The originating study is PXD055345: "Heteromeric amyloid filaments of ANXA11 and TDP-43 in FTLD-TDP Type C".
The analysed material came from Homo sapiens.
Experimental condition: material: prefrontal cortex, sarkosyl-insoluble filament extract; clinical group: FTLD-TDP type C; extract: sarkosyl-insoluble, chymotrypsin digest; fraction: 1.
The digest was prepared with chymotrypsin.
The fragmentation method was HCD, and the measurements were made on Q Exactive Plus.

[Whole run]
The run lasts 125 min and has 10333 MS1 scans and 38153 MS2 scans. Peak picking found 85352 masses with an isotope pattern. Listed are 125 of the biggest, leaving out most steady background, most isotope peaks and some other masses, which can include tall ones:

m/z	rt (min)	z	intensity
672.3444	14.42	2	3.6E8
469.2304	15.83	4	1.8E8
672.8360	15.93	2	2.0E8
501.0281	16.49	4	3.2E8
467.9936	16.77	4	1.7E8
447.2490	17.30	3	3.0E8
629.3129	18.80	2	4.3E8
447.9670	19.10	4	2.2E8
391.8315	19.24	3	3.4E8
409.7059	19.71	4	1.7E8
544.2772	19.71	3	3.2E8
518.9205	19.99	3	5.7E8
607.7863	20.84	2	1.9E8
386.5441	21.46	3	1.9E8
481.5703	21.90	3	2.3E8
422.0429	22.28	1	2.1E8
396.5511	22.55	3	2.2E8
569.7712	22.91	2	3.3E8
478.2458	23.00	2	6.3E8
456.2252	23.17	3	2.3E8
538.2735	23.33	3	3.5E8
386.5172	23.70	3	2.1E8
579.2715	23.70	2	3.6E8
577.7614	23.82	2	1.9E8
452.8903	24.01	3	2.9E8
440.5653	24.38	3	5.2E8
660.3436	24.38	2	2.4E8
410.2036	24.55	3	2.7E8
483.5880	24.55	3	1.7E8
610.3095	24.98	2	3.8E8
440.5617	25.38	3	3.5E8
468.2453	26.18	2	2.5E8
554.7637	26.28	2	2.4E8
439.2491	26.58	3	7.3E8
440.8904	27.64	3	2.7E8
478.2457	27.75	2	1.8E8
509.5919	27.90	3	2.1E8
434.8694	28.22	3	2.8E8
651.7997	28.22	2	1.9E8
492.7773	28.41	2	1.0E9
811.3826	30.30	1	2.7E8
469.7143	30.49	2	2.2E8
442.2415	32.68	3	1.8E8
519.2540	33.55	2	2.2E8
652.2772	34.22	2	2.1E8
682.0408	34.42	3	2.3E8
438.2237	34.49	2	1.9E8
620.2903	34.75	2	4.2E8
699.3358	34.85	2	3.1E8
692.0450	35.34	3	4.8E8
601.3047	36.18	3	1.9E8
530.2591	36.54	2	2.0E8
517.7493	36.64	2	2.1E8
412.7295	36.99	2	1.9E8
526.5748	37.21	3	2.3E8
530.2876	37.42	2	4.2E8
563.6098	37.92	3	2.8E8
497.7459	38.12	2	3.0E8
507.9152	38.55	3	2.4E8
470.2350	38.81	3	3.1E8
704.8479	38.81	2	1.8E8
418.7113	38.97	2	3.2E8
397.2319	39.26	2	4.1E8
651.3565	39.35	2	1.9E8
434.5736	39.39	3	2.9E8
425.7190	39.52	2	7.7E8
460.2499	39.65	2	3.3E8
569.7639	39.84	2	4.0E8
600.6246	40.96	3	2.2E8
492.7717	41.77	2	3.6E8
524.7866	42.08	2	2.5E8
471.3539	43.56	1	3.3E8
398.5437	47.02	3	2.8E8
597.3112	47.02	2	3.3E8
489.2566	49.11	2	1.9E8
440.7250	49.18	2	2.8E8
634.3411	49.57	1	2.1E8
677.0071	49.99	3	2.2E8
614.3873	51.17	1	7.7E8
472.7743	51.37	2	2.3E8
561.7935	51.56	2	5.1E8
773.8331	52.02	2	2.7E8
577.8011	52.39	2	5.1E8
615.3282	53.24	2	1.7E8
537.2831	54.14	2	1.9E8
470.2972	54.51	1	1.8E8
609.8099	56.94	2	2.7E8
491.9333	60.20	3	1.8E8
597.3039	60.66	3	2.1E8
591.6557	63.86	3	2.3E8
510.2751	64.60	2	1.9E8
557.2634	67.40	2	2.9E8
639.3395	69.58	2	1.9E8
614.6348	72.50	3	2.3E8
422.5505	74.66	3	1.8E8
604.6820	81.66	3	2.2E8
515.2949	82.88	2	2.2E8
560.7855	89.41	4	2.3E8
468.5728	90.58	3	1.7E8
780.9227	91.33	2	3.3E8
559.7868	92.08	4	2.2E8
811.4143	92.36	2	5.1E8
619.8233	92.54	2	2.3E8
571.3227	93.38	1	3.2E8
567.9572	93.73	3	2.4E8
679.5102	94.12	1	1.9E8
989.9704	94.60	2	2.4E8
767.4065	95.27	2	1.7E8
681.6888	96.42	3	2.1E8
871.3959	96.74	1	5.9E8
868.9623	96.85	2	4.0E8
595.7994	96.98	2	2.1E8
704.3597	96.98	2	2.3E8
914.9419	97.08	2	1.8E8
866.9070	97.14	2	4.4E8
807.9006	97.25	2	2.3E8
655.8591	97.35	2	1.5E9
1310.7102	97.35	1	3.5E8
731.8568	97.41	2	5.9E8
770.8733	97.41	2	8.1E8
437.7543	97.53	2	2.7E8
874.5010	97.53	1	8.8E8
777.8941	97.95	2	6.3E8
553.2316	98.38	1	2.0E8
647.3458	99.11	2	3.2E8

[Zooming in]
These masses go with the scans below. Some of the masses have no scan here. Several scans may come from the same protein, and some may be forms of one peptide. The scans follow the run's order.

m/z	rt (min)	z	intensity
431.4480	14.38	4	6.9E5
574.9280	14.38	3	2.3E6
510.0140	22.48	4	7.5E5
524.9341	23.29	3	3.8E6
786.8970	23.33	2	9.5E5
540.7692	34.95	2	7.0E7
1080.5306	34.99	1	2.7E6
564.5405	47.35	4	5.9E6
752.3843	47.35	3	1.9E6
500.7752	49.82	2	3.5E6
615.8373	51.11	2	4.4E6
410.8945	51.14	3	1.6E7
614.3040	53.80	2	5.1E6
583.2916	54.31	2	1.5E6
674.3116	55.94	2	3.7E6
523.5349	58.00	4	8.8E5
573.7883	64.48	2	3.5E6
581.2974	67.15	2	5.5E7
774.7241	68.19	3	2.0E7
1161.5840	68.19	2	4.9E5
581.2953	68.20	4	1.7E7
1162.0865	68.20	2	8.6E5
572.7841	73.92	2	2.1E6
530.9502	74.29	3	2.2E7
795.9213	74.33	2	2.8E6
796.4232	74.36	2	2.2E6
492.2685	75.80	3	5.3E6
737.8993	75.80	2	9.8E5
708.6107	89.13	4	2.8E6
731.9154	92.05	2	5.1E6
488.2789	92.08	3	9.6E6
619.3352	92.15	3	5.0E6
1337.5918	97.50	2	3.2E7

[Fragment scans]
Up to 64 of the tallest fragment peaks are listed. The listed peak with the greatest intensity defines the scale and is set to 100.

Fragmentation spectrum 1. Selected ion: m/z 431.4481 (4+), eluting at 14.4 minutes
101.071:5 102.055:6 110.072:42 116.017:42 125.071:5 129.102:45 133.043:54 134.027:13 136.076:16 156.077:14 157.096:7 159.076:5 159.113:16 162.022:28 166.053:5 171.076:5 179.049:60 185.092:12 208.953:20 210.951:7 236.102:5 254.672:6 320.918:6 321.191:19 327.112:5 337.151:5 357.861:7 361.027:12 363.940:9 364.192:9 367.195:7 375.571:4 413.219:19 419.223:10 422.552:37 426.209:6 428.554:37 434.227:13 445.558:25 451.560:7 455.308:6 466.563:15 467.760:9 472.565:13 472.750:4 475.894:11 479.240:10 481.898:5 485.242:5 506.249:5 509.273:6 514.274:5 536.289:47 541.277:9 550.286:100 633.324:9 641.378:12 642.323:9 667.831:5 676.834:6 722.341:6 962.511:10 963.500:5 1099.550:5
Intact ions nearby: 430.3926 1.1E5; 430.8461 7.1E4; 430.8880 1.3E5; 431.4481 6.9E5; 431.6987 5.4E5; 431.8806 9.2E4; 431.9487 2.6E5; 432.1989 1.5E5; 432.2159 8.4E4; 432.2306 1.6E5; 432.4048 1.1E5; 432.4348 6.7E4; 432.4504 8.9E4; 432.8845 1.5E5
Rank 1: VRAKADSAYHPSC(+57.02)TC(+57.02)
Confidence in the match: almost certain
Source protein: Choline dehydrogenase, mitochondrial (CHDH, Q8NE62)
Assigned peaks: 110.072: H immonium, 133.043: C(cam) immonium, 136.076: Y immonium, 179.049: y1, 254.672: b5-H2O^2, 321.191: b6^2, 367.195: b10^3, 428.554: b12^3, 455.308: b4, 472.750: b9-H2O^2, 481.898: b13^3, 541.277: b10-H2O^2, 550.286: b10^2, 633.324: b12-H2O^2, 641.378: b6, 642.323: b12^2, 722.341: b13^2, 962.511: b9, 1099.550: b10

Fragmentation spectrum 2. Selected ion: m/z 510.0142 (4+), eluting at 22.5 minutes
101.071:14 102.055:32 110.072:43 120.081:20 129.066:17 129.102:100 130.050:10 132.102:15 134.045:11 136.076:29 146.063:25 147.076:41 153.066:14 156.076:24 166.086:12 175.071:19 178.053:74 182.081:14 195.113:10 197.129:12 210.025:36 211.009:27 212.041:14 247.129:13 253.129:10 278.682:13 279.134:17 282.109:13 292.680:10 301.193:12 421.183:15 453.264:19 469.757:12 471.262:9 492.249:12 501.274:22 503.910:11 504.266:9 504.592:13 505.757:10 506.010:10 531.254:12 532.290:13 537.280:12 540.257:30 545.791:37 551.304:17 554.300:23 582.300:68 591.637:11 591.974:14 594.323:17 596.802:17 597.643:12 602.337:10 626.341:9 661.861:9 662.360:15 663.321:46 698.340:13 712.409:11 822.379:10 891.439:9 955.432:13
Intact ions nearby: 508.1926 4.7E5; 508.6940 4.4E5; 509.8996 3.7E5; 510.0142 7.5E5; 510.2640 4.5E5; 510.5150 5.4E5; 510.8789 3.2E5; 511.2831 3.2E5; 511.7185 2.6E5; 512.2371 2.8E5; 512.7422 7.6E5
Rank 1: RGKELQPGSHIQSDKEID
Confidence in the match: highly likely
Source protein: Choline dehydrogenase, mitochondrial (CHDH, Q8NE62)
Assigned peaks: 101.071: Q immonium, 102.055: E immonium, 110.072: H immonium, 134.045: y1, 247.129: y2, 292.680: b5^2, 504.266: y4, 505.757: prec-NH3^4, 506.010: prec-NH3^4 isotope, 537.280: b10-NH3^2, 545.791: b10^2, 597.643: b16^3, 602.337: b11^2, 663.321: y12^2, 712.409: b6

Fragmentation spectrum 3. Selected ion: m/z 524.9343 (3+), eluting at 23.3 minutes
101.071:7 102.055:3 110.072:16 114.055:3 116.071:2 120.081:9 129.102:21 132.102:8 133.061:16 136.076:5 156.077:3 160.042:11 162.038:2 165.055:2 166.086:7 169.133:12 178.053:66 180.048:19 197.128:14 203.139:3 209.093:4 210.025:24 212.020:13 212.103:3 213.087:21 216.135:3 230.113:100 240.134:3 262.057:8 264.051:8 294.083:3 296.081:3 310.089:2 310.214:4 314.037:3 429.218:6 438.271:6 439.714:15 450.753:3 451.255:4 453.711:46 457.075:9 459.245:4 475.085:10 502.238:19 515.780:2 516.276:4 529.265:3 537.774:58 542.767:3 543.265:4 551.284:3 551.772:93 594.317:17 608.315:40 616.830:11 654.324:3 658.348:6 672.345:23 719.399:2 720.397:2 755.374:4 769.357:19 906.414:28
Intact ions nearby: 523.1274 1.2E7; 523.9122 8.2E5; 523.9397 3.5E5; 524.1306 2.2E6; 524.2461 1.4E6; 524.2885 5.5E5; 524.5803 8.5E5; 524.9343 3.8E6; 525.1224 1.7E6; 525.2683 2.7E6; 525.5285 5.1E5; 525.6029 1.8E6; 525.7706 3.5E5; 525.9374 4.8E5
Rank 1: RSANPQDHPVIQPN
Confidence in the match: almost certain
Source protein: Choline dehydrogenase, mitochondrial (CHDH, Q8NE62)
Assigned peaks: 101.071: Q immonium, 110.072: H immonium, 133.061: y1, 169.133: internal PV-CO, 197.128: internal PV, 212.103: y2-H2O, 213.087: y2-NH3, 230.113: y2, 310.214: internal PVI, 429.218: b4, 438.271: internal PVIQ, 453.711: b8^2, 502.238: b9^2, 542.767: b10-H2O^2, 543.265: b10-NH3^2, 551.772: b10^2, 608.315: b11^2, 654.324: b6, 672.345: b12^2, 769.357: b7, 906.414: b8

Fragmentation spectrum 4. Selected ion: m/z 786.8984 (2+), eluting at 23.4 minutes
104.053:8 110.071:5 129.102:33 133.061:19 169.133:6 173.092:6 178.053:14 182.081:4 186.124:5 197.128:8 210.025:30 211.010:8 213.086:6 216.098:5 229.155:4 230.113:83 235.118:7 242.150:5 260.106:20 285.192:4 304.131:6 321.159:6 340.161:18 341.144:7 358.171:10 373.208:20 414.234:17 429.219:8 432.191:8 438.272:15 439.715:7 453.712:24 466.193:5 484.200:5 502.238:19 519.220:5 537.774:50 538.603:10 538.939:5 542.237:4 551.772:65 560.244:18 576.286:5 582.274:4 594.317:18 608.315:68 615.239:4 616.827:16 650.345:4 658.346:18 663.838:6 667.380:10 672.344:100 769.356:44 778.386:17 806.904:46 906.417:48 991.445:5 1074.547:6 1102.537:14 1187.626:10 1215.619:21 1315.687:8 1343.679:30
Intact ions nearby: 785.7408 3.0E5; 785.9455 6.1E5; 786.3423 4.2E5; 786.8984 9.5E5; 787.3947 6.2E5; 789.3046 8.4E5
The same neutral mass as scan 3, at another charge and at about the same time. Shared peaks include that scan's b8, b8^2, b9^2, b10^2, b11^2, b12^2, y1 and y2.
Rank 1: RSANPQDHPVIQPN
Confidence in the match: almost certain
Source protein: Choline dehydrogenase, mitochondrial (CHDH, Q8NE62)
Assigned peaks: 110.071: H immonium, 133.061: y1, 169.133: internal PV-CO, 197.128: internal PV, 213.086: y2-NH3, 230.113: y2, 235.118: internal HP, 242.150: internal IQ, 340.161: y3-H2O, 341.144: y3-NH3, 358.171: y3, 429.219: b4, 438.272: internal PVIQ, 453.712: b8^2, 502.238: b9^2, 551.772: b10^2, 608.315: b11^2, 650.345: y6-NH3, 667.380: y6, 672.344: b12^2, 769.356: b7, 778.386: prec-NH3^2, 906.417: b8, 1074.547: a10, 1102.537: b10, 1187.626: a11, 1215.619: b11, 1315.687: a12, 1343.679: b12

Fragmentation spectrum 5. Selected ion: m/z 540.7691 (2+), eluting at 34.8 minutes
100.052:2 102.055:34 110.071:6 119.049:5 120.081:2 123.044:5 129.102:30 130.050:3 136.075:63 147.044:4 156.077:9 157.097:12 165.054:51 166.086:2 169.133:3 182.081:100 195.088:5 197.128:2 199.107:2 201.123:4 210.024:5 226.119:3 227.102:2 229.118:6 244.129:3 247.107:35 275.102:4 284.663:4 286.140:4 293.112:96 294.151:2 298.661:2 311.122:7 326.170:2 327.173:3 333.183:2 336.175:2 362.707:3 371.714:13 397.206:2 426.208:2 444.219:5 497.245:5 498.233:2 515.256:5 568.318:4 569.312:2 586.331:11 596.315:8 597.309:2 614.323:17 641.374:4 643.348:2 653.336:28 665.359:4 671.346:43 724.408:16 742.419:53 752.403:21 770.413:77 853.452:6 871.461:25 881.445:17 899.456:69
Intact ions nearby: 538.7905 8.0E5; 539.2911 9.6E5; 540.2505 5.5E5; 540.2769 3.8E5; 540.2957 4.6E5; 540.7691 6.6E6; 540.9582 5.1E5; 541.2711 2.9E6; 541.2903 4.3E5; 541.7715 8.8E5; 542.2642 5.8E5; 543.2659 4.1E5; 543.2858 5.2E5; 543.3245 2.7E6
Rank 1: EGTRAVGVEY
Confidence in the match: almost certain
Source protein: Choline dehydrogenase, mitochondrial (CHDH, Q8NE62)
Assigned peaks: 102.055: a1, 129.102: internal VG-CO, 136.075: Y immonium, 157.097: internal VG, 182.081: y1, 201.123: internal VE-CO, 229.118: internal VE, 286.140: internal GVE, 293.112: y2-H2O, 298.661: b6-H2O^2, 311.122: y2, 327.173: b7-H2O^2, 336.175: b7^2, 426.208: b4-H2O, 444.219: b4, 497.245: b5-H2O, 498.233: b5-NH3, 515.256: b5, 586.331: a6, 596.315: b6-H2O, 614.323: b6, 643.348: a7, 653.336: b7-H2O, 671.346: b7, 742.419: a8, 752.403: b8-H2O, 770.413: b8, 871.461: a9, 881.445: b9-H2O, 899.456: b9

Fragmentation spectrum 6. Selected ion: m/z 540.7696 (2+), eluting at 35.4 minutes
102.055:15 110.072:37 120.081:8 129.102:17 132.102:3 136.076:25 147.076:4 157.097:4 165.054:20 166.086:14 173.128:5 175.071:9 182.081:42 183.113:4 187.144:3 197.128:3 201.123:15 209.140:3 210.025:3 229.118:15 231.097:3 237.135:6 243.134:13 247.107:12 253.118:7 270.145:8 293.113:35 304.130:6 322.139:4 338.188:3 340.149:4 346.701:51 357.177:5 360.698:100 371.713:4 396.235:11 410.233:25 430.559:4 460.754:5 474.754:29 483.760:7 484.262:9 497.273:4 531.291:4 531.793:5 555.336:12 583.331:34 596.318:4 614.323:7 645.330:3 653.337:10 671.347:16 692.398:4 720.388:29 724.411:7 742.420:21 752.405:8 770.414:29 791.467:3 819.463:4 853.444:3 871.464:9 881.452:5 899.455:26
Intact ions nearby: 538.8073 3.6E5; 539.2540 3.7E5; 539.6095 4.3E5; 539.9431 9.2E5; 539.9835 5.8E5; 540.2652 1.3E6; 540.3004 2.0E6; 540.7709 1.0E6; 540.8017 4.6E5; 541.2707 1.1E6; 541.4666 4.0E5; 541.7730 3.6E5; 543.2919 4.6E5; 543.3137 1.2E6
Same precursor as scan 5. The peaks in common include scan 5's b6, b7, b8, b9 and y1.
Rank 1: EGTRAVGVEY
Confidence in the match: highly likely
Source protein: Choline dehydrogenase, mitochondrial (CHDH, Q8NE62)
Assigned peaks: 102.055: a1, 136.076: Y immonium, 182.081: y1, 293.113: y2-H2O, 596.318: b6-H2O, 614.323: b6, 653.337: b7-H2O, 671.347: b7, 742.420: a8, 752.405: b8-H2O, 770.414: b8, 871.464: a9, 881.452: b9-H2O, 899.455: b9
Another precursor seems to contribute: ARQQVHVEL [z=2] - 132.102: y1, 484.262: b4, 497.273: y4, 583.331: b5, 720.388: b6, 819.463: b7

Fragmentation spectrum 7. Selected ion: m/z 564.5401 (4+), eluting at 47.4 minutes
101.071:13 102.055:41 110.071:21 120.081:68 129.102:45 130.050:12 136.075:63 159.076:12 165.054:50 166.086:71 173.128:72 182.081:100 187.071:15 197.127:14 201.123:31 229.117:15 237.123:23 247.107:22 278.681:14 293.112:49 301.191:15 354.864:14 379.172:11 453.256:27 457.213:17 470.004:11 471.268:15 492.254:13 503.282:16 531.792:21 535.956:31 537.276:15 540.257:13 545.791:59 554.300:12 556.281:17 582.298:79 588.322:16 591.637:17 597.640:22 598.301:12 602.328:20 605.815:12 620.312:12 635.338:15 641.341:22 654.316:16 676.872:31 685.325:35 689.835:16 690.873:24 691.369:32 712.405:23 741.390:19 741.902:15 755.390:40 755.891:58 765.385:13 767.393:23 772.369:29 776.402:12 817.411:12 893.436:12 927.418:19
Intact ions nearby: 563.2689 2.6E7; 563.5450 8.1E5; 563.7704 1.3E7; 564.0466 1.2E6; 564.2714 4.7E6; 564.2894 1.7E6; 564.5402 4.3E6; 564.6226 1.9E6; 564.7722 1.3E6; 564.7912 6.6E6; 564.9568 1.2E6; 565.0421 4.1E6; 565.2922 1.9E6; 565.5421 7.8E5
Against scan 2, this peptide measures about 218.10 Da heavier. Recurring here: that scan's b6, b10^2, b11^2 and b16^3. Shifted by that mass, divided by the ion's charge: that scan's y12^2 to 772.369 (y14^2 here).
Rank 1: RGKELQPGSHIQSDKEIDAF
Confidence in the match: highly likely
Source protein: Choline dehydrogenase, mitochondrial (CHDH, Q8NE62)
Assigned peaks: 101.071: Q immonium, 102.055: E immonium, 110.071: H immonium, 120.081: F immonium, 166.086: y1, 237.123: y2, 379.172: internal PGSH, 453.256: b4-H2O, 471.268: b4, 492.254: internal PGSHI, 537.276: b10-NH3^2, 545.791: b10^2, 597.640: b16^3, 602.328: b11^2, 620.312: internal PGSHIQ, 635.338: b17^3, 712.405: b6, 767.393: b14^2, 772.369: y14^2
Another precursor seems to contribute: RNADVELQQRAVEY [z=3] - 182.081: y1, 457.213: b4, 556.281: b5, 685.325: b6, 765.385: y6

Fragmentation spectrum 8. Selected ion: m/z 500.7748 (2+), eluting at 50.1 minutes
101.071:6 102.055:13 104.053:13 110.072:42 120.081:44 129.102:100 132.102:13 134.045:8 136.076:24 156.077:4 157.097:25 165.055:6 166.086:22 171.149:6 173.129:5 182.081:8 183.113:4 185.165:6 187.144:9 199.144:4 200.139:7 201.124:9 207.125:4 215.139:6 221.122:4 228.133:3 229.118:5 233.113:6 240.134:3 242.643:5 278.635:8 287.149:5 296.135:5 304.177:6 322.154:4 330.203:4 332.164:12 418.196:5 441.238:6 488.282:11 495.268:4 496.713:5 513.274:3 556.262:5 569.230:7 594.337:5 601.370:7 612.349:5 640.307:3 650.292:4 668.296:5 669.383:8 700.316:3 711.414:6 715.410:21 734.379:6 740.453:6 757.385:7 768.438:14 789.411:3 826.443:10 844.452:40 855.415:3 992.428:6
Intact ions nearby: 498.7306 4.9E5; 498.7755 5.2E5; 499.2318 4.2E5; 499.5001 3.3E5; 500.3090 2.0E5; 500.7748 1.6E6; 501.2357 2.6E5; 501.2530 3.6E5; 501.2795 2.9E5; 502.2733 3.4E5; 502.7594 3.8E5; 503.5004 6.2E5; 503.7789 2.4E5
Rank 1: GVENLRVVD
Confidence in the match: almost certain
Source protein: Choline dehydrogenase, mitochondrial (CHDH, Q8NE62)
Assigned peaks: 102.055: E immonium, 129.102: a2, 134.045: y1, 157.097: b2, 233.113: y2, 488.282: y4, 513.274: b5, 601.370: y5, 715.410: y6, 768.438: b7, 826.443: y7-H2O, 844.452: y7

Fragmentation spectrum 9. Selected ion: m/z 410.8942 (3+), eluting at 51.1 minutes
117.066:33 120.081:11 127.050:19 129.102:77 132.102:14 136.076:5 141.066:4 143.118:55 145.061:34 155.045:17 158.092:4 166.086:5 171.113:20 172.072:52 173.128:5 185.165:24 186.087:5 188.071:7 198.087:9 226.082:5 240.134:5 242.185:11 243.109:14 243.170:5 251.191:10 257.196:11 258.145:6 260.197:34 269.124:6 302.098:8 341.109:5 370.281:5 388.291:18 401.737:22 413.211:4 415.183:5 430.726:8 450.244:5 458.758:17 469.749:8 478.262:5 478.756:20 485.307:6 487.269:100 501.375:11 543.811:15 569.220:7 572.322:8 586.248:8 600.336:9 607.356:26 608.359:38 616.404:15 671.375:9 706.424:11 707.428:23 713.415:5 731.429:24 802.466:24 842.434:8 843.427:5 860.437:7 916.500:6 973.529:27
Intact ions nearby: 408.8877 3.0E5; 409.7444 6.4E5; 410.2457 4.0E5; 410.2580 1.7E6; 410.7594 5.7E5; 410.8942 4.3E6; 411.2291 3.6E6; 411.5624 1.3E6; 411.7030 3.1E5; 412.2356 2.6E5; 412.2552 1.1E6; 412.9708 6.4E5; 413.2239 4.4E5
Rank 1: SGIGNADDLKKL
Confidence in the match: almost certain
Source protein: Choline dehydrogenase, mitochondrial (CHDH, Q8NE62)
Assigned peaks: 117.066: a2, 127.050: b2-H2O, 132.102: y1, 143.118: internal GI-CO, 145.061: b2, 158.092: internal NA-CO, 171.113: internal GI, 172.072: internal GN, 186.087: internal NA, 240.134: b3-H2O, 242.185: y2-H2O, 243.109: internal GNA, 243.170: y2-NH3, 251.191: y4^2, 257.196: internal KK, 258.145: b3, 260.197: y2, 302.098: internal ADD, 370.281: y3-H2O, 388.291: y3, 401.737: y7^2, 415.183: internal ADDL, 450.244: y8-NH3^2, 458.758: y8^2, 478.262: y9-H2O^2, 478.756: y9-NH3^2, 485.307: internal DLKK, 487.269: y9^2, 501.375: y4, 543.811: y10^2, 572.322: y11^2, 616.404: y5, 713.415: y6-H2O, 731.429: y6, 802.466: y7, 916.500: y8, 973.529: y9

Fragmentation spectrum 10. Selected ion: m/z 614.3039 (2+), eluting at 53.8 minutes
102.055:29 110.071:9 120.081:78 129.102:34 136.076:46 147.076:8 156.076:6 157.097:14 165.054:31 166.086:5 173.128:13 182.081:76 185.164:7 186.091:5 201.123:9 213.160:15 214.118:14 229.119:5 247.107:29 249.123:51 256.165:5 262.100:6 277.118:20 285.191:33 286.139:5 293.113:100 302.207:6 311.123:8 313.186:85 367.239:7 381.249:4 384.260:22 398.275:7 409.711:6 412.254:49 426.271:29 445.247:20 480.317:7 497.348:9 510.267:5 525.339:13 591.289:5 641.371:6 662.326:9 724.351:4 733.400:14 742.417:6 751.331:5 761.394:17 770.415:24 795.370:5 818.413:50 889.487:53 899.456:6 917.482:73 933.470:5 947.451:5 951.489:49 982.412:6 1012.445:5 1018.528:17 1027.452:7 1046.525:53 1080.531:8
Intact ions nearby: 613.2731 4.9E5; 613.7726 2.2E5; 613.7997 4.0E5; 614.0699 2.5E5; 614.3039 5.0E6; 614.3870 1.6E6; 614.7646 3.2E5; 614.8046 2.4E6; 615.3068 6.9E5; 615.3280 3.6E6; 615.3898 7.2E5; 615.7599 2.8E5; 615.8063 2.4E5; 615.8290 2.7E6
Against scan 6, this peptide measures about 147.07 Da heavier. Shared peaks include that scan's y1. Moved by the same mass: that scan's b6 to 761.394 (b7 here), b7 to 818.413 (b8 here), b8 to 917.482 (b9 here), b9 to 1046.525 (b10 here).
Rank 1: FEGTRAVGVEY
Confidence in the match: almost certain
Source protein: Choline dehydrogenase, mitochondrial (CHDH, Q8NE62)
Assigned peaks: 102.055: E immonium, 120.081: F immonium, 129.102: internal VG-CO, 136.076: Y immonium, 157.097: internal VG, 182.081: y1, 201.123: internal VE-CO, 229.119: internal VE, 249.123: a2, 256.165: internal VGV, 277.118: b2, 286.139: internal GVE, 293.113: y2-H2O, 311.123: y2, 409.711: b8^2, 591.289: b5, 662.326: b6, 733.400: a7, 761.394: b7, 818.413: b8, 889.487: a9, 917.482: b9, 933.470: y9-H2O, 951.489: y9, 1018.528: a10, 1046.525: b10, 1080.531: y10

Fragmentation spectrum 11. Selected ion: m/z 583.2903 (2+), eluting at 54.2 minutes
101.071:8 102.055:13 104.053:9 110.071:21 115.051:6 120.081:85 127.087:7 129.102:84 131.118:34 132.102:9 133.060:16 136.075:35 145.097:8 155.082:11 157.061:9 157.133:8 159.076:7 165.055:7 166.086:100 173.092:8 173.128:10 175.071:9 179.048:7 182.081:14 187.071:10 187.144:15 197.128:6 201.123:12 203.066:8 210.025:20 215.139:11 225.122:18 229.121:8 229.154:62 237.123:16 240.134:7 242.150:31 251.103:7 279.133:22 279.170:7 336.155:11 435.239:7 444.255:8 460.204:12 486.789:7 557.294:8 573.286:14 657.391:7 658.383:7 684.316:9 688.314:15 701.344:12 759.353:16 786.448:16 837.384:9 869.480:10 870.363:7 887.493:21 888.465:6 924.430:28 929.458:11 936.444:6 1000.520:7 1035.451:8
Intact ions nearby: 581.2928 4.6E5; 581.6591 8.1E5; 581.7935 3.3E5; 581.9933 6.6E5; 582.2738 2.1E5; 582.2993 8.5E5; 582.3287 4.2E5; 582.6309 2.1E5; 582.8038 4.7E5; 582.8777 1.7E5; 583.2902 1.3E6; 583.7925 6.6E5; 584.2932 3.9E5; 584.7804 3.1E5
Rank 1: IQSDKEIDAF
Confidence in the match: almost certain
Source protein: Choline dehydrogenase, mitochondrial (CHDH, Q8NE62)
Assigned peaks: 101.071: Q immonium, 102.055: E immonium, 120.081: F immonium, 166.086: y1, 225.122: b2-NH3, 237.123: y2, 242.150: b2, 460.204: internal SDKE, 684.316: b6-NH3, 701.344: b6, 924.430: y8, 929.458: b8

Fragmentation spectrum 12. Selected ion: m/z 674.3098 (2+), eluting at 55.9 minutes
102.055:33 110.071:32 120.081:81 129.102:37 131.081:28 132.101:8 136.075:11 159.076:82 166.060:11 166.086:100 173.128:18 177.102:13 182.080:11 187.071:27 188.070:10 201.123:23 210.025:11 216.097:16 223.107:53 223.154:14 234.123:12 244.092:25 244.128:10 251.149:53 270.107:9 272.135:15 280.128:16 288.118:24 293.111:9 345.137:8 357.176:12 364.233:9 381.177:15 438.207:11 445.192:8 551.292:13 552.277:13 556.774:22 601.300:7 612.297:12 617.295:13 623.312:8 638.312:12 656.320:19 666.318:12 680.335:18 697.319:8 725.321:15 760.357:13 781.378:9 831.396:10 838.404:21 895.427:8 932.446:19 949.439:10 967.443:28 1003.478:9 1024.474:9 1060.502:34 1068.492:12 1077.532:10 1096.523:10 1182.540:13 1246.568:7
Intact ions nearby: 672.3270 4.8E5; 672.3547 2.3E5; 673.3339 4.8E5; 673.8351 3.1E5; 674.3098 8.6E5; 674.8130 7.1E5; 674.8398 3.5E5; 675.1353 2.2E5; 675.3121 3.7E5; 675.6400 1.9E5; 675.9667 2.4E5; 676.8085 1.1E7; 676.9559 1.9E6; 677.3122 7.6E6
Rank 1: TGEGATAHLETGGF
Confidence in the match: almost certain
Source protein: Choline dehydrogenase, mitochondrial (CHDH, Q8NE62)
Assigned peaks: 102.055: E immonium, 110.071: H immonium, 120.081: F immonium, 131.081: a2, 159.076: b2, 166.086: y1, 187.071: internal GE, 216.097: internal TGG, 223.107: y2, 223.154: internal HL-CO, 244.092: internal GEG, 244.128: internal ATA, 251.149: internal HL, 270.107: b3-H2O, 280.128: y3, 288.118: b3, 345.137: b4, 381.177: y4, 725.321: b8, 760.357: y7, 831.396: y8, 838.404: b9, 932.446: y9, 949.439: b10-H2O, 967.443: b10, 1003.478: y10, 1060.502: y11, 1068.492: b11, 1182.540: b13, 1246.568: y13

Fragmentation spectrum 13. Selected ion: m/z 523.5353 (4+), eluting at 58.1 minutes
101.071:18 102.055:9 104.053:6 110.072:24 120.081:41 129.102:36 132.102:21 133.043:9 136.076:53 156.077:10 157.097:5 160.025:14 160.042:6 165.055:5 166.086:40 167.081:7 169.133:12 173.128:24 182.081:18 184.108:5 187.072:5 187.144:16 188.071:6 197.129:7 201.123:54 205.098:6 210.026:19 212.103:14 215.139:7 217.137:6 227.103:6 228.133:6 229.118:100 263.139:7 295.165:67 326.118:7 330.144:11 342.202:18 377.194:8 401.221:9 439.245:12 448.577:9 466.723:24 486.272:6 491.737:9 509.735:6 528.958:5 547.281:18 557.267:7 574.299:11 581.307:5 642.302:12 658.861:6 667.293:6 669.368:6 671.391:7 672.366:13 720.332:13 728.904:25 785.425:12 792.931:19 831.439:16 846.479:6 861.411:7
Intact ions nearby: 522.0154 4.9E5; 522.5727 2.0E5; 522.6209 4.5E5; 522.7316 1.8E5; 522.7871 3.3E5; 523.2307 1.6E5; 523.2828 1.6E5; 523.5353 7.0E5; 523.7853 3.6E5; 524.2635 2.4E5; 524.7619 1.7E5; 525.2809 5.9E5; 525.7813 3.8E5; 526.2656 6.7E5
Rank 1: KLRSANPQDHPVIQPNYL as its M+1 isotope
Confidence in the match: highly likely
Source protein: Choline dehydrogenase, mitochondrial (CHDH, Q8NE62)
Assigned peaks: 101.071: Q immonium, 110.072: H immonium, 132.102: y1, 136.076: Y immonium, 295.165: y2, 448.577: b12^3, 486.272: b13^3, 528.958: b14^3, 574.299: b10^2, 672.366: b12^2, 728.904: b13^2, 792.931: b14^2, 846.479: y7

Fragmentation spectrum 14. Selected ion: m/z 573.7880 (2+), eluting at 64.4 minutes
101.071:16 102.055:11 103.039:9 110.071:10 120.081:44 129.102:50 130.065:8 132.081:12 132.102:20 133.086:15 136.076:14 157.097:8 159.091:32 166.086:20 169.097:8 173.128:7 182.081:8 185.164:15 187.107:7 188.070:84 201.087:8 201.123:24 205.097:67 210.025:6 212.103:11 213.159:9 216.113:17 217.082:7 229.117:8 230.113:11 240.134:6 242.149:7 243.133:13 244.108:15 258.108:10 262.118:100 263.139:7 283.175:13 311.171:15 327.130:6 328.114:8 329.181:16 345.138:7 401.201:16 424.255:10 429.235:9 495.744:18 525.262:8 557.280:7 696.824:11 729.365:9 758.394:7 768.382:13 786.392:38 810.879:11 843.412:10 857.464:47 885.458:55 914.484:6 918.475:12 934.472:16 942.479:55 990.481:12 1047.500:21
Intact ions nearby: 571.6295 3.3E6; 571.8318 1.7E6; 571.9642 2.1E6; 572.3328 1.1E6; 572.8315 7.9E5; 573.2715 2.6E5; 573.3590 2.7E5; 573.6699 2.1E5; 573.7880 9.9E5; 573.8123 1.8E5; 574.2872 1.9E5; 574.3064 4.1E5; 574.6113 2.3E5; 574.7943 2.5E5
Rank 1: VGPMRGTSVGW
Confidence in the match: almost certain
Source protein: Choline dehydrogenase, mitochondrial (CHDH, Q8NE62)
Assigned peaks: 129.102: a2, 157.097: b2, 159.091: W immonium, 205.097: y1, 244.108: y2-H2O, 262.118: y2, 495.744: y9^2, 758.394: a8, 768.382: b8-H2O, 786.392: b8, 857.464: a9, 885.458: b9, 914.484: a10, 942.479: b10, 990.481: y9, 1047.500: y10

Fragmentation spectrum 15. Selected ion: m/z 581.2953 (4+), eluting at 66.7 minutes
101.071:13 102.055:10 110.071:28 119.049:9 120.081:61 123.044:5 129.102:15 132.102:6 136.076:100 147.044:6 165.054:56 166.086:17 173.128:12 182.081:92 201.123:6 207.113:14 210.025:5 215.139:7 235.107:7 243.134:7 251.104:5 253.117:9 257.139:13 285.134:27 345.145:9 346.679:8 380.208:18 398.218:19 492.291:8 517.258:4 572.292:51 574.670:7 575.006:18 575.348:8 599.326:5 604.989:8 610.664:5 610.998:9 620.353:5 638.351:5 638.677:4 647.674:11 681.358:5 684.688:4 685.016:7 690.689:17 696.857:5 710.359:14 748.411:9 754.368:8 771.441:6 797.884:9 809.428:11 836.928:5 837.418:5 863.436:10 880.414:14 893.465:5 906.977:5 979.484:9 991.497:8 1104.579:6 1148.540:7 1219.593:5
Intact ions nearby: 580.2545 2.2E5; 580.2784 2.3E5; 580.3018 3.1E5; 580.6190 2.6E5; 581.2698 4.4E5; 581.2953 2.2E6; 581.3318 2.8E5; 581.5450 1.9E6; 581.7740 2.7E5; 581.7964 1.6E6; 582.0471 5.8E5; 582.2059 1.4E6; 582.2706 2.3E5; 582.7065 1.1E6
Rank 1: HFLPSQVIDHGRVPTQQEAY
Confidence in the match: highly likely
Source protein: Choline dehydrogenase, mitochondrial (CHDH, Q8NE62)
Assigned peaks: 101.071: Q immonium, 102.055: E immonium, 110.071: H immonium, 120.081: F immonium, 136.076: Y immonium, 182.081: y1, 235.107: y2-H2O, 253.117: y2, 257.139: a2, 285.134: b2, 346.679: b6-H2O^2, 380.208: b3-H2O, 398.218: b3, 604.989: b16^3, 647.674: b17^3, 690.689: b18^3, 710.359: b6, 809.428: b7, 906.977: b16^2

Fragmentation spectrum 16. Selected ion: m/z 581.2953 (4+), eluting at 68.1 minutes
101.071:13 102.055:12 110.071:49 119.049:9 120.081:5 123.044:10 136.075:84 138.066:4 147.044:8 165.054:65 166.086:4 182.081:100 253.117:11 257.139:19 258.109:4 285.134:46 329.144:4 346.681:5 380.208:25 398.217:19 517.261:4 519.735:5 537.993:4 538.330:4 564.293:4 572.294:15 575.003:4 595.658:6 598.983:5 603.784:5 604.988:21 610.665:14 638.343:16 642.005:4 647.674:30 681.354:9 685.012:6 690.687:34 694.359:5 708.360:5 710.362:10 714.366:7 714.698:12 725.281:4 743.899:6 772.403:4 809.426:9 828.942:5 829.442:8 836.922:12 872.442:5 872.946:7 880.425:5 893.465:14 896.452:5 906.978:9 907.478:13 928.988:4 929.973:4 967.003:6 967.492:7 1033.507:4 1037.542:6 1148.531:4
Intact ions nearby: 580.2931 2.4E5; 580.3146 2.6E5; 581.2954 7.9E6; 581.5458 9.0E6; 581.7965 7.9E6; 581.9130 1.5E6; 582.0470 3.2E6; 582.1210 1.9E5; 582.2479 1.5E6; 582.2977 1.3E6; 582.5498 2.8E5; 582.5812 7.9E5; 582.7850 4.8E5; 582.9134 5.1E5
Same precursor as scan 15. The peaks in common include scan 15's b6, b7, b16^2, b16^3, b17^3, b18^3, y1 and y2.
Rank 1: HFLPSQVIDHGRVPTQQEAY
Confidence in the match: almost certain
Source protein: Choline dehydrogenase, mitochondrial (CHDH, Q8NE62)
Assigned peaks: 101.071: Q immonium, 102.055: E immonium, 110.071: H immonium, 120.081: F immonium, 136.075: Y immonium, 182.081: y1, 253.117: y2, 257.139: a2, 258.109: internal QE, 285.134: b2, 329.144: internal QEA, 346.681: b6-H2O^2, 380.208: b3-H2O, 398.217: b3, 564.293: b5-H2O, 604.988: b16^3, 647.674: b17^3, 690.687: b18^3, 694.359: b12^2, 710.362: b6, 714.366: b19^3, 714.698: b19^3 isotope, 743.899: b13^2, 809.426: b7, 906.978: b16^2, 907.478: b16^2 isotope, 1037.542: b9

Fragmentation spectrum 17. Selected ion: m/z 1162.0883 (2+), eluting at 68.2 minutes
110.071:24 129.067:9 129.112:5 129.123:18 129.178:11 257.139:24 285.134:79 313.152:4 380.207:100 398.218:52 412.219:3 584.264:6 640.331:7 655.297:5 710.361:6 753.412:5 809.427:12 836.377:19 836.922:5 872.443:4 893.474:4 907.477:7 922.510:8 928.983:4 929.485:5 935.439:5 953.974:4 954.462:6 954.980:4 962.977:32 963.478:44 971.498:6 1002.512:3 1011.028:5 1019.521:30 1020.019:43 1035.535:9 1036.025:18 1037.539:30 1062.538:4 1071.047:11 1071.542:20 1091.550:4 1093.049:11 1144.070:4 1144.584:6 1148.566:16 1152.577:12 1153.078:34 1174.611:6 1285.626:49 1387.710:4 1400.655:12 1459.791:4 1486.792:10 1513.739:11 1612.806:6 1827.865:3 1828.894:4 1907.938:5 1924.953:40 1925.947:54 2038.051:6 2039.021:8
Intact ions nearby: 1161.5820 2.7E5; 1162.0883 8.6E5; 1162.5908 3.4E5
Rank 1: HFLPSQVIDHGRVPTQQEAY as its M+1 isotope
Confidence in the match: almost certain
Source protein: Choline dehydrogenase, mitochondrial (CHDH, Q8NE62)
Assigned peaks: 110.071: H immonium, 129.112: R immonium, 257.139: a2, 285.134: b2, 313.152: internal PSQ, 380.207: b3-H2O, 398.218: b3, 412.219: internal PSQV, 584.264: internal PTQQE, 640.331: internal PSQVID, 710.361: b6, 809.427: b7, 836.377: y7, 922.510: b8, 935.439: y8, 953.974: y17-H2O^2, 954.462: y17-NH3^2, 962.977: y17^2, 963.478: y17^2 isotope, 1019.521: y18^2, 1020.019: y18^2 isotope, 1035.535: b18^2, 1037.539: b9, 1062.538: b19-NH3^2, 1071.047: b19^2, 1071.542: b19^2 isotope, 1091.550: y9, 1093.049: y19^2, 1148.566: y10, 1152.577: prec-H2O^2, 1153.078: prec-NH3^2, 1174.611: b10, 1285.626: y11, 1387.710: b12, 1400.655: y12, 1486.792: b13, 1513.739: y13, 1612.806: y14, 1907.938: y17-NH3, 1924.953: y17, 1925.947: y17 isotope, 2038.051: y18

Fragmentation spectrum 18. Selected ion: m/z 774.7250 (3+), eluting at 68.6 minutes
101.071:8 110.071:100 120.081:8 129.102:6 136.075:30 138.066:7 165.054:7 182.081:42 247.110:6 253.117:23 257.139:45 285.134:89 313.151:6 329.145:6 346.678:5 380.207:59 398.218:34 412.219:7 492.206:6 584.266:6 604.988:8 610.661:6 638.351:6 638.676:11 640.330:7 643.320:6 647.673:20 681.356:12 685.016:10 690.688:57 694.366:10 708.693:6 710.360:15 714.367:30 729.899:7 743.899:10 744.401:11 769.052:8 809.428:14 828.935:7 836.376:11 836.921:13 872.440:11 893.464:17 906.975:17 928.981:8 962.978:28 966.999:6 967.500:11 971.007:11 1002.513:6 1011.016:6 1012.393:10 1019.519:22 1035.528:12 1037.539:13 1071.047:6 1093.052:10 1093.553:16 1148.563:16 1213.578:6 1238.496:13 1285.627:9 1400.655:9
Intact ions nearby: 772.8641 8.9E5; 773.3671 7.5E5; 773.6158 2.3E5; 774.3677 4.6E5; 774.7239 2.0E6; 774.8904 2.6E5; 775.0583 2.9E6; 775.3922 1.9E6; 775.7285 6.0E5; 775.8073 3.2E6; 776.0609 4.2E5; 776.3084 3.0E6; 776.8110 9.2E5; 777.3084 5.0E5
Same neutral mass as scan 15, at another charge, but 2 min later. Shared peaks include scan 15's b2, b3, b6, b7, b16^2, y1 and y2.
Rank 1: HFLPSQVIDHGRVPTQQEAY
Confidence in the match: almost certain
Source protein: Choline dehydrogenase, mitochondrial (CHDH, Q8NE62)
Assigned peaks: 101.071: Q immonium, 110.071: H immonium, 120.081: F immonium, 136.075: Y immonium, 182.081: y1, 253.117: y2, 257.139: a2, 285.134: b2, 313.151: internal PSQ, 329.145: internal QEA, 346.678: b6-H2O^2, 380.207: b3-H2O, 398.218: b3, 412.219: internal PSQV, 492.206: y4-H2O, 584.266: internal PTQQE, 640.330: internal PSQVID, 643.320: y11^2, 694.366: b12^2, 710.360: b6, 743.899: b13^2, 744.401: b13^2 isotope, 769.052: prec-NH3^3, 809.428: b7, 836.376: y7, 906.975: b16^2, 962.978: y17^2, 971.007: b17^2, 1019.519: y18^2, 1035.528: b18^2, 1037.539: b9, 1071.047: b19^2, 1093.052: y19^2, 1093.553: y19^2 isotope, 1148.563: y10, 1285.627: y11, 1400.655: y12

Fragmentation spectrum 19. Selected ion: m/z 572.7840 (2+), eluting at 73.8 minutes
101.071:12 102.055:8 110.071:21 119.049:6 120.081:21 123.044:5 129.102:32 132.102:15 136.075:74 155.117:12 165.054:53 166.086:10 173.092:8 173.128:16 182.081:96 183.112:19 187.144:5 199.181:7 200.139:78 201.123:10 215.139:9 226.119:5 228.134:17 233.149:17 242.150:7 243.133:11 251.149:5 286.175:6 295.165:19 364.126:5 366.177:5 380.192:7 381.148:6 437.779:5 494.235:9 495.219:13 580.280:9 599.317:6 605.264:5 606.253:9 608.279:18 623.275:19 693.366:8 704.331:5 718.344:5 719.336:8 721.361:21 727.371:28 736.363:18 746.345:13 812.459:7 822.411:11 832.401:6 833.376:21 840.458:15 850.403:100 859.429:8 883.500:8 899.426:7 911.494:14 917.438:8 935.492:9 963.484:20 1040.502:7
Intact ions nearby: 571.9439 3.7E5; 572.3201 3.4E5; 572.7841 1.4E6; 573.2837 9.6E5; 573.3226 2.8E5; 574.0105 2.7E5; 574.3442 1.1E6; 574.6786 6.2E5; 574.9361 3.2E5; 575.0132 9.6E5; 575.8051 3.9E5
Rank 1: NLQDHLEIY
Confidence in the match: almost certain
Source protein: Choline dehydrogenase, mitochondrial (CHDH, Q8NE62)
Assigned peaks: 101.071: Q immonium, 102.055: E immonium, 110.071: H immonium, 136.075: Y immonium, 182.081: y1, 200.139: a2, 215.139: internal LE-CO, 228.134: b2, 242.150: internal LQ, 243.133: internal LE, 251.149: internal HL, 295.165: y2, 366.177: internal DHL, 380.192: internal HLE, 381.148: internal QDH, 494.235: internal LQDH, 495.219: internal DHLE, 580.280: a5, 608.279: b5, 693.366: a6, 704.331: b6-NH3, 721.361: b6, 822.411: a7, 832.401: b7-H2O, 833.376: b7-NH3, 850.403: b7, 899.426: y7-H2O, 917.438: y7, 935.492: a8, 963.484: b8

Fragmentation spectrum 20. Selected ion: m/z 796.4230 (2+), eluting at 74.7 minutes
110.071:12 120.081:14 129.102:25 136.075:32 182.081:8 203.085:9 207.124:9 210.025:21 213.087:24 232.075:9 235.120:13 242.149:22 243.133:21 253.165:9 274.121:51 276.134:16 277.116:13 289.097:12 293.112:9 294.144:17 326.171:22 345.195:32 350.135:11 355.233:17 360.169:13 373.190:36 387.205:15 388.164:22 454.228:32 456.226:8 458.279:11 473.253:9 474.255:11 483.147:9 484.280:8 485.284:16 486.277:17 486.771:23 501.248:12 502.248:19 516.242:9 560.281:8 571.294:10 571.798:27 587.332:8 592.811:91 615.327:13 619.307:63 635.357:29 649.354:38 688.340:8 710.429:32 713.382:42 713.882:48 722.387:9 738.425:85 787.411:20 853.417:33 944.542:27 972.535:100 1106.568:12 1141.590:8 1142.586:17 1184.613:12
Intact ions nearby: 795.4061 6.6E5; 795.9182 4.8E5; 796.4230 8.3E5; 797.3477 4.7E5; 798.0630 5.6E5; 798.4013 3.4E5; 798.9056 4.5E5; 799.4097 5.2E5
Rank 1: IRSQPGVPHPDIQF as its M+1 isotope
Confidence in the match: highly likely
Source protein: Choline dehydrogenase, mitochondrial (CHDH, Q8NE62)
Assigned peaks: 110.071: H immonium, 120.081: F immonium, 207.124: internal PH-CO, 213.087: internal PD, 235.120: internal PH, 242.149: internal IQ, 253.165: b2-NH3, 276.134: y2-H2O, 277.116: y2-NH3, 294.144: y2, 326.171: internal PDI, 454.228: internal PDIQ, 485.284: b4, 486.771: b9^2, 560.281: internal PHPDI, 592.811: b11^2, 619.307: y5, 649.354: b12^2, 688.340: internal PHPDIQ, 710.429: a7, 713.382: b13^2, 713.882: b13^2 isotope, 738.425: b7, 787.411: prec-NH3^2, 853.417: y7, 944.542: a9, 972.535: b9, 1106.568: y10, 1184.613: b11

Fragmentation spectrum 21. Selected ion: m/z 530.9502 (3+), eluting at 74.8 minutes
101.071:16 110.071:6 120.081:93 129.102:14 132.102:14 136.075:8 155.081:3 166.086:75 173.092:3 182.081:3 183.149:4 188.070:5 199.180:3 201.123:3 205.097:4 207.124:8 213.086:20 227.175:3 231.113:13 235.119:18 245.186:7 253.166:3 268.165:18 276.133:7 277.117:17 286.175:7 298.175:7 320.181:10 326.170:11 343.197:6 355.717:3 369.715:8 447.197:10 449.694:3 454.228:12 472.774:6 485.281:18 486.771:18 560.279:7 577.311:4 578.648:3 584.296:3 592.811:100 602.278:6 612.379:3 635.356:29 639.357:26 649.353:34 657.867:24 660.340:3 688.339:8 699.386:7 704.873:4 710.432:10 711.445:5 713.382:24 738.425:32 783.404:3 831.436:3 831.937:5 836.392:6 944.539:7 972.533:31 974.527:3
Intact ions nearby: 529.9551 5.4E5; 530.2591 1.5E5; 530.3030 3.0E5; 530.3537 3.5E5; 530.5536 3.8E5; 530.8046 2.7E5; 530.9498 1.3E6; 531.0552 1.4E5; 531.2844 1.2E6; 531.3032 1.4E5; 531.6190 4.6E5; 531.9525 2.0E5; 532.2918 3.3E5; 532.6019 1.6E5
Rank 1: IRSQPGVPHPDIQF
Confidence in the match: almost certain
Source protein: Choline dehydrogenase, mitochondrial (CHDH, Q8NE62)
Assigned peaks: 101.071: Q immonium, 110.071: H immonium, 120.081: F immonium, 155.081: internal PG, 166.086: y1, 207.124: internal PH-CO, 213.086: internal PD, 235.119: internal PH, 253.166: b2-NH3, 276.133: y2-H2O, 277.117: y2-NH3, 320.181: b6^2, 326.170: internal PDI, 369.715: b7^2, 447.197: internal PHPD, 454.228: internal PDIQ, 485.281: b4, 486.771: b9^2, 560.279: internal PHPDI, 584.296: b11-NH3^2, 592.811: b11^2, 602.278: y5-NH3, 639.357: b6, 649.353: b12^2, 688.339: internal PHPDIQ, 704.873: b13-NH3^2, 710.432: a7, 713.382: b13^2, 738.425: b7, 836.392: y7-NH3, 944.539: a9, 972.533: b9

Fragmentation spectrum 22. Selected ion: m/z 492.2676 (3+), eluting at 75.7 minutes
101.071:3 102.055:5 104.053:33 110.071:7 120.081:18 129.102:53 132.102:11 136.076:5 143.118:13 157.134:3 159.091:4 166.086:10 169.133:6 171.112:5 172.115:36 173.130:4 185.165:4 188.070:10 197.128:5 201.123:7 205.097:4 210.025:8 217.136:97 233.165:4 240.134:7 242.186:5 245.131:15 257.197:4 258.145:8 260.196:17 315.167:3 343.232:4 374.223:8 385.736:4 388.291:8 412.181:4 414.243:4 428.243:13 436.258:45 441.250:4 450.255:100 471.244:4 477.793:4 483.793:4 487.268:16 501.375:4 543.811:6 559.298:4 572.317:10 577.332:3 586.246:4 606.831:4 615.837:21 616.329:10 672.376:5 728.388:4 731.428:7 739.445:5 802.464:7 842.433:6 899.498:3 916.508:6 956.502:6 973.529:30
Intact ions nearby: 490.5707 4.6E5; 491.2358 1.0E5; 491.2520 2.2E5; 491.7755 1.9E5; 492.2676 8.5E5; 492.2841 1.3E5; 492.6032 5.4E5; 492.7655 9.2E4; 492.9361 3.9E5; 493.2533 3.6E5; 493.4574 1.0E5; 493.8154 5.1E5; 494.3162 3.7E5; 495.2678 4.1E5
Against scan 9, the neutral mass is about 244.12 Da heavier. Recurring here: scan 9's y4, y6, y7, y8, y9, y9^2, y10^2 and y11^2.
Rank 1: MLSGIGNADDLKKL
Confidence in the match: almost certain
Source protein: Choline dehydrogenase, mitochondrial (CHDH, Q8NE62)
Assigned peaks: 104.053: M immonium, 132.102: y1, 217.136: a2, 240.134: internal LSG-H2O, 242.186: y2-H2O, 245.131: b2, 258.145: internal LSG, 260.196: y2, 315.167: internal SGIG, 388.291: y3, 487.268: y9^2, 501.375: y4, 543.811: y10^2, 572.317: y11^2, 606.831: y12-H2O^2, 615.837: y12^2, 672.376: y13^2, 731.428: y6, 802.464: y7, 916.508: y8, 956.502: y9-NH3, 973.529: y9

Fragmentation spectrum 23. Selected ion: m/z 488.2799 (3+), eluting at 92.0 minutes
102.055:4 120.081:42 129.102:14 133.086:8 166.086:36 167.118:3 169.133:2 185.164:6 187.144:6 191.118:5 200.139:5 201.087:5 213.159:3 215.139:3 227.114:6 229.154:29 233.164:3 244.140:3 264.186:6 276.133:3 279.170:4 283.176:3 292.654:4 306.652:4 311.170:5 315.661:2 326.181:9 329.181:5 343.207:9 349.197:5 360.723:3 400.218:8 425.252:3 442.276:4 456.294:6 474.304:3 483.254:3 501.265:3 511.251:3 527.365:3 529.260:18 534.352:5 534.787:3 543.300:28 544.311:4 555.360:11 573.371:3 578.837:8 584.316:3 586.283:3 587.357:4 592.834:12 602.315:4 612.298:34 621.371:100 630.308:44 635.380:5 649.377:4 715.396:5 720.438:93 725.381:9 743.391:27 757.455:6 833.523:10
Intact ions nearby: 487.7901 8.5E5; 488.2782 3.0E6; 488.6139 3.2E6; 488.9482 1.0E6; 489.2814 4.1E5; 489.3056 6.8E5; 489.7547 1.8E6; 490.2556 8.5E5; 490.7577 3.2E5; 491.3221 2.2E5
Rank 1: KAEAETLVSRVLF
Confidence in the match: almost certain
Source protein: Choline dehydrogenase, mitochondrial (CHDH, Q8NE62)
Assigned peaks: 102.055: E immonium, 120.081: F immonium, 166.086: y1, 185.164: internal LV-CO, 187.144: internal TL-CO, 200.139: b2, 201.087: internal AE, 213.159: internal LV, 215.139: internal TL, 244.140: internal SR, 279.170: y2, 306.652: b6-H2O^2, 311.170: b3-H2O, 315.661: b6^2, 329.181: b3, 343.207: internal VSR, 360.723: y6^2, 400.218: b4, 442.276: internal VSRV, 456.294: internal LVSR, 501.265: a5, 511.251: b5-H2O, 529.260: b5, 534.787: b10-NH3^2, 543.300: b10^2, 584.316: b11-NH3^2, 592.834: b11^2, 602.315: a6, 612.298: b6-H2O, 621.371: y5, 630.308: b6, 649.377: b12^2, 715.396: a7, 720.438: y6, 725.381: b7-H2O, 743.391: b7, 833.523: y7

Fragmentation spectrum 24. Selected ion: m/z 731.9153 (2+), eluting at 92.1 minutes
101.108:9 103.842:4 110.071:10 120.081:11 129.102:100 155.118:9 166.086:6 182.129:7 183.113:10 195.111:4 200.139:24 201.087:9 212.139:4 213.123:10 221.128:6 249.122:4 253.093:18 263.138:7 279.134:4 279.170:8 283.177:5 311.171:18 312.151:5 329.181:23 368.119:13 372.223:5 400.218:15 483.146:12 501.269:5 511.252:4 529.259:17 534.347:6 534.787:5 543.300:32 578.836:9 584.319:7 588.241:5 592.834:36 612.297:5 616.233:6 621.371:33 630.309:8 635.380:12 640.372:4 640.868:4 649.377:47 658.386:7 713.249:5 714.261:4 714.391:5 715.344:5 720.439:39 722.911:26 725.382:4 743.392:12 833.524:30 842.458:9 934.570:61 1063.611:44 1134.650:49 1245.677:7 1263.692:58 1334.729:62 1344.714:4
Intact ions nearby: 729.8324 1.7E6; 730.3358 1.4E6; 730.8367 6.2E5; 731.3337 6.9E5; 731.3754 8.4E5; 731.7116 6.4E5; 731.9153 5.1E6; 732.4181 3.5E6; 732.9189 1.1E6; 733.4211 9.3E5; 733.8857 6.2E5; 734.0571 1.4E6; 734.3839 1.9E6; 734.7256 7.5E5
The same neutral mass as scan 23, at another charge and at about the same time. Recurring here: scan 23's b10^2, b11^2, b12^2, y1, y2, y5, y6 and y7.
Rank 1: KAEAETLVSRVLF
Confidence in the match: almost certain
Source protein: Choline dehydrogenase, mitochondrial (CHDH, Q8NE62)
Assigned peaks: 101.108: a1, 120.081: F immonium, 166.086: y1, 182.129: b2-H2O, 183.113: b2-NH3, 200.139: b2, 201.087: internal AE, 279.170: y2, 311.171: b3-H2O, 329.181: b3, 372.223: a4, 400.218: b4, 501.269: a5, 511.252: b5-H2O, 529.259: b5, 534.787: b10-NH3^2, 543.300: b10^2, 584.319: b11-NH3^2, 592.834: b11^2, 612.297: b6-H2O, 621.371: y5, 630.309: b6, 640.372: b12-H2O^2, 640.868: b12-NH3^2, 649.377: b12^2, 720.439: y6, 722.911: prec-H2O^2, 725.382: b7-H2O, 743.392: b7, 833.524: y7, 842.458: b8, 934.570: y8, 1063.611: y9, 1134.650: y10, 1245.677: y11-H2O, 1263.692: y11, 1334.729: y12

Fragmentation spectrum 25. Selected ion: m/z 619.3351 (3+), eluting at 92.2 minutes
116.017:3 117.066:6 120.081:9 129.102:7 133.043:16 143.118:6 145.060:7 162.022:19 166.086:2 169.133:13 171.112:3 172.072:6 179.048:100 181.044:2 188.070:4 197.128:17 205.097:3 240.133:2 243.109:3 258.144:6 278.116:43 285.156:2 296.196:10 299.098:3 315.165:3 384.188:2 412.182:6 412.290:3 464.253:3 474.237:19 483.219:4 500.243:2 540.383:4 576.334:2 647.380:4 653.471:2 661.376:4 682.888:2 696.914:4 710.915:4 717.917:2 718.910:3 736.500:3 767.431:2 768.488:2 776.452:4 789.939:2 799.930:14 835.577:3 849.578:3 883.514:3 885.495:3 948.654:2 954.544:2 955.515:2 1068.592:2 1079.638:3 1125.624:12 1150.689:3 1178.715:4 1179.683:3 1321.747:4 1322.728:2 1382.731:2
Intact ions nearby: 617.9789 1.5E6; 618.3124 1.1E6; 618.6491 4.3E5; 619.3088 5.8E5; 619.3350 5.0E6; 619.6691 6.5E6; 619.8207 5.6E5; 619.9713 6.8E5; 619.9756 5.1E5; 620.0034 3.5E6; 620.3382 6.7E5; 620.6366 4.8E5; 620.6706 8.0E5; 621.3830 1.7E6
Against scan 9, the neutral mass is about 625.32 Da heavier. The peaks in common include that scan's b2 and b3. Shifted by that mass, divided by the ion's charge: scan 9's y9^2 to 799.930 (y15^2 here).
Rank 1: SGIGNADDLKKLGIPVVC(+57.02)
Confidence in the match: highly likely
Source protein: Choline dehydrogenase, mitochondrial (CHDH, Q8NE62)
Assigned peaks: 117.066: a2, 133.043: C(cam) immonium, 143.118: internal GI-CO, 145.060: b2, 169.133: internal PV-CO, 171.112: internal GI, 172.072: internal GN, 179.048: y1, 197.128: internal PV, 240.133: b3-H2O, 243.109: internal GNA, 258.144: b3, 278.116: y2, 285.156: internal IGN, 296.196: internal PVV, 315.165: b4, 412.182: b5-NH3, 412.290: internal KLGI, 474.237: y4, 483.219: b6-NH3, 500.243: b6, 789.939: b16^2, 799.930: y15^2

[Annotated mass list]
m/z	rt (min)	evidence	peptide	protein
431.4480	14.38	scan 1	VRAKADSAYHPSC(+57.02)TC(+57.02)	CHDH
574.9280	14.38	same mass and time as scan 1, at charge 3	VRAKADSAYHPSC(+57.02)TC(+57.02)	CHDH
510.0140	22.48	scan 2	RGKELQPGSHIQSDKEID	CHDH
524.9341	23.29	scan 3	RSANPQDHPVIQPN	CHDH
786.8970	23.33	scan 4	RSANPQDHPVIQPN	CHDH
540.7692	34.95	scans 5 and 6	EGTRAVGVEY	CHDH
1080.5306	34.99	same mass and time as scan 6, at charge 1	EGTRAVGVEY	CHDH
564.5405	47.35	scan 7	RGKELQPGSHIQSDKEIDAF	CHDH
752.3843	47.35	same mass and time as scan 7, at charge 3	RGKELQPGSHIQSDKEIDAF	CHDH
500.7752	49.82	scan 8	GVENLRVVD	CHDH
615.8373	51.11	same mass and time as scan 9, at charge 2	SGIGNADDLKKL	CHDH
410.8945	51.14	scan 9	SGIGNADDLKKL	CHDH
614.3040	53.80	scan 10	FEGTRAVGVEY	CHDH
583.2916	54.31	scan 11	IQSDKEIDAF	CHDH
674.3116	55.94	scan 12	TGEGATAHLETGGF	CHDH
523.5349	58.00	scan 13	KLRSANPQDHPVIQPNYL as its M+1 isotope	CHDH
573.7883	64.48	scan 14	VGPMRGTSVGW	CHDH
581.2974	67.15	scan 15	HFLPSQVIDHGRVPTQQEAY	CHDH
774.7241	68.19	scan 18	HFLPSQVIDHGRVPTQQEAY	CHDH
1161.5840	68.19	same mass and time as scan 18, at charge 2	HFLPSQVIDHGRVPTQQEAY	CHDH
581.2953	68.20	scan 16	HFLPSQVIDHGRVPTQQEAY	CHDH
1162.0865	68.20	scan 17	HFLPSQVIDHGRVPTQQEAY as its M+1 isotope	CHDH
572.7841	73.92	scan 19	NLQDHLEIY	CHDH
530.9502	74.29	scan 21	IRSQPGVPHPDIQF	CHDH
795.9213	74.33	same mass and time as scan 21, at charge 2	IRSQPGVPHPDIQF	CHDH
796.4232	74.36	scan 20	IRSQPGVPHPDIQF as its M+1 isotope	CHDH
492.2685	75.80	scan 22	MLSGIGNADDLKKL	CHDH
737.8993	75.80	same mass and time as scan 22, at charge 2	MLSGIGNADDLKKL	CHDH
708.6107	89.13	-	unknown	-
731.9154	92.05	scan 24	KAEAETLVSRVLF	CHDH
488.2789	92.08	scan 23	KAEAETLVSRVLF	CHDH
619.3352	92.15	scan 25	SGIGNADDLKKLGIPVVC(+57.02)	CHDH
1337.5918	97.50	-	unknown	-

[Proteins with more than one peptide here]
- Scans 1, 2, 3, 4, 5, 6, 7, 8, 9, 10, 11, 12, 13, 14, 15, 16, 17, 18, 19, 20, 21, 22, 23, 24 and 25: 18 peptides of Choline dehydrogenase, mitochondrial (CHDH, Q8NE62). These scans cover residues 255-277, 306-325, 333-341, 373-420, 424-434, 436-453, 482-516 and 536-544 of its 594 residues.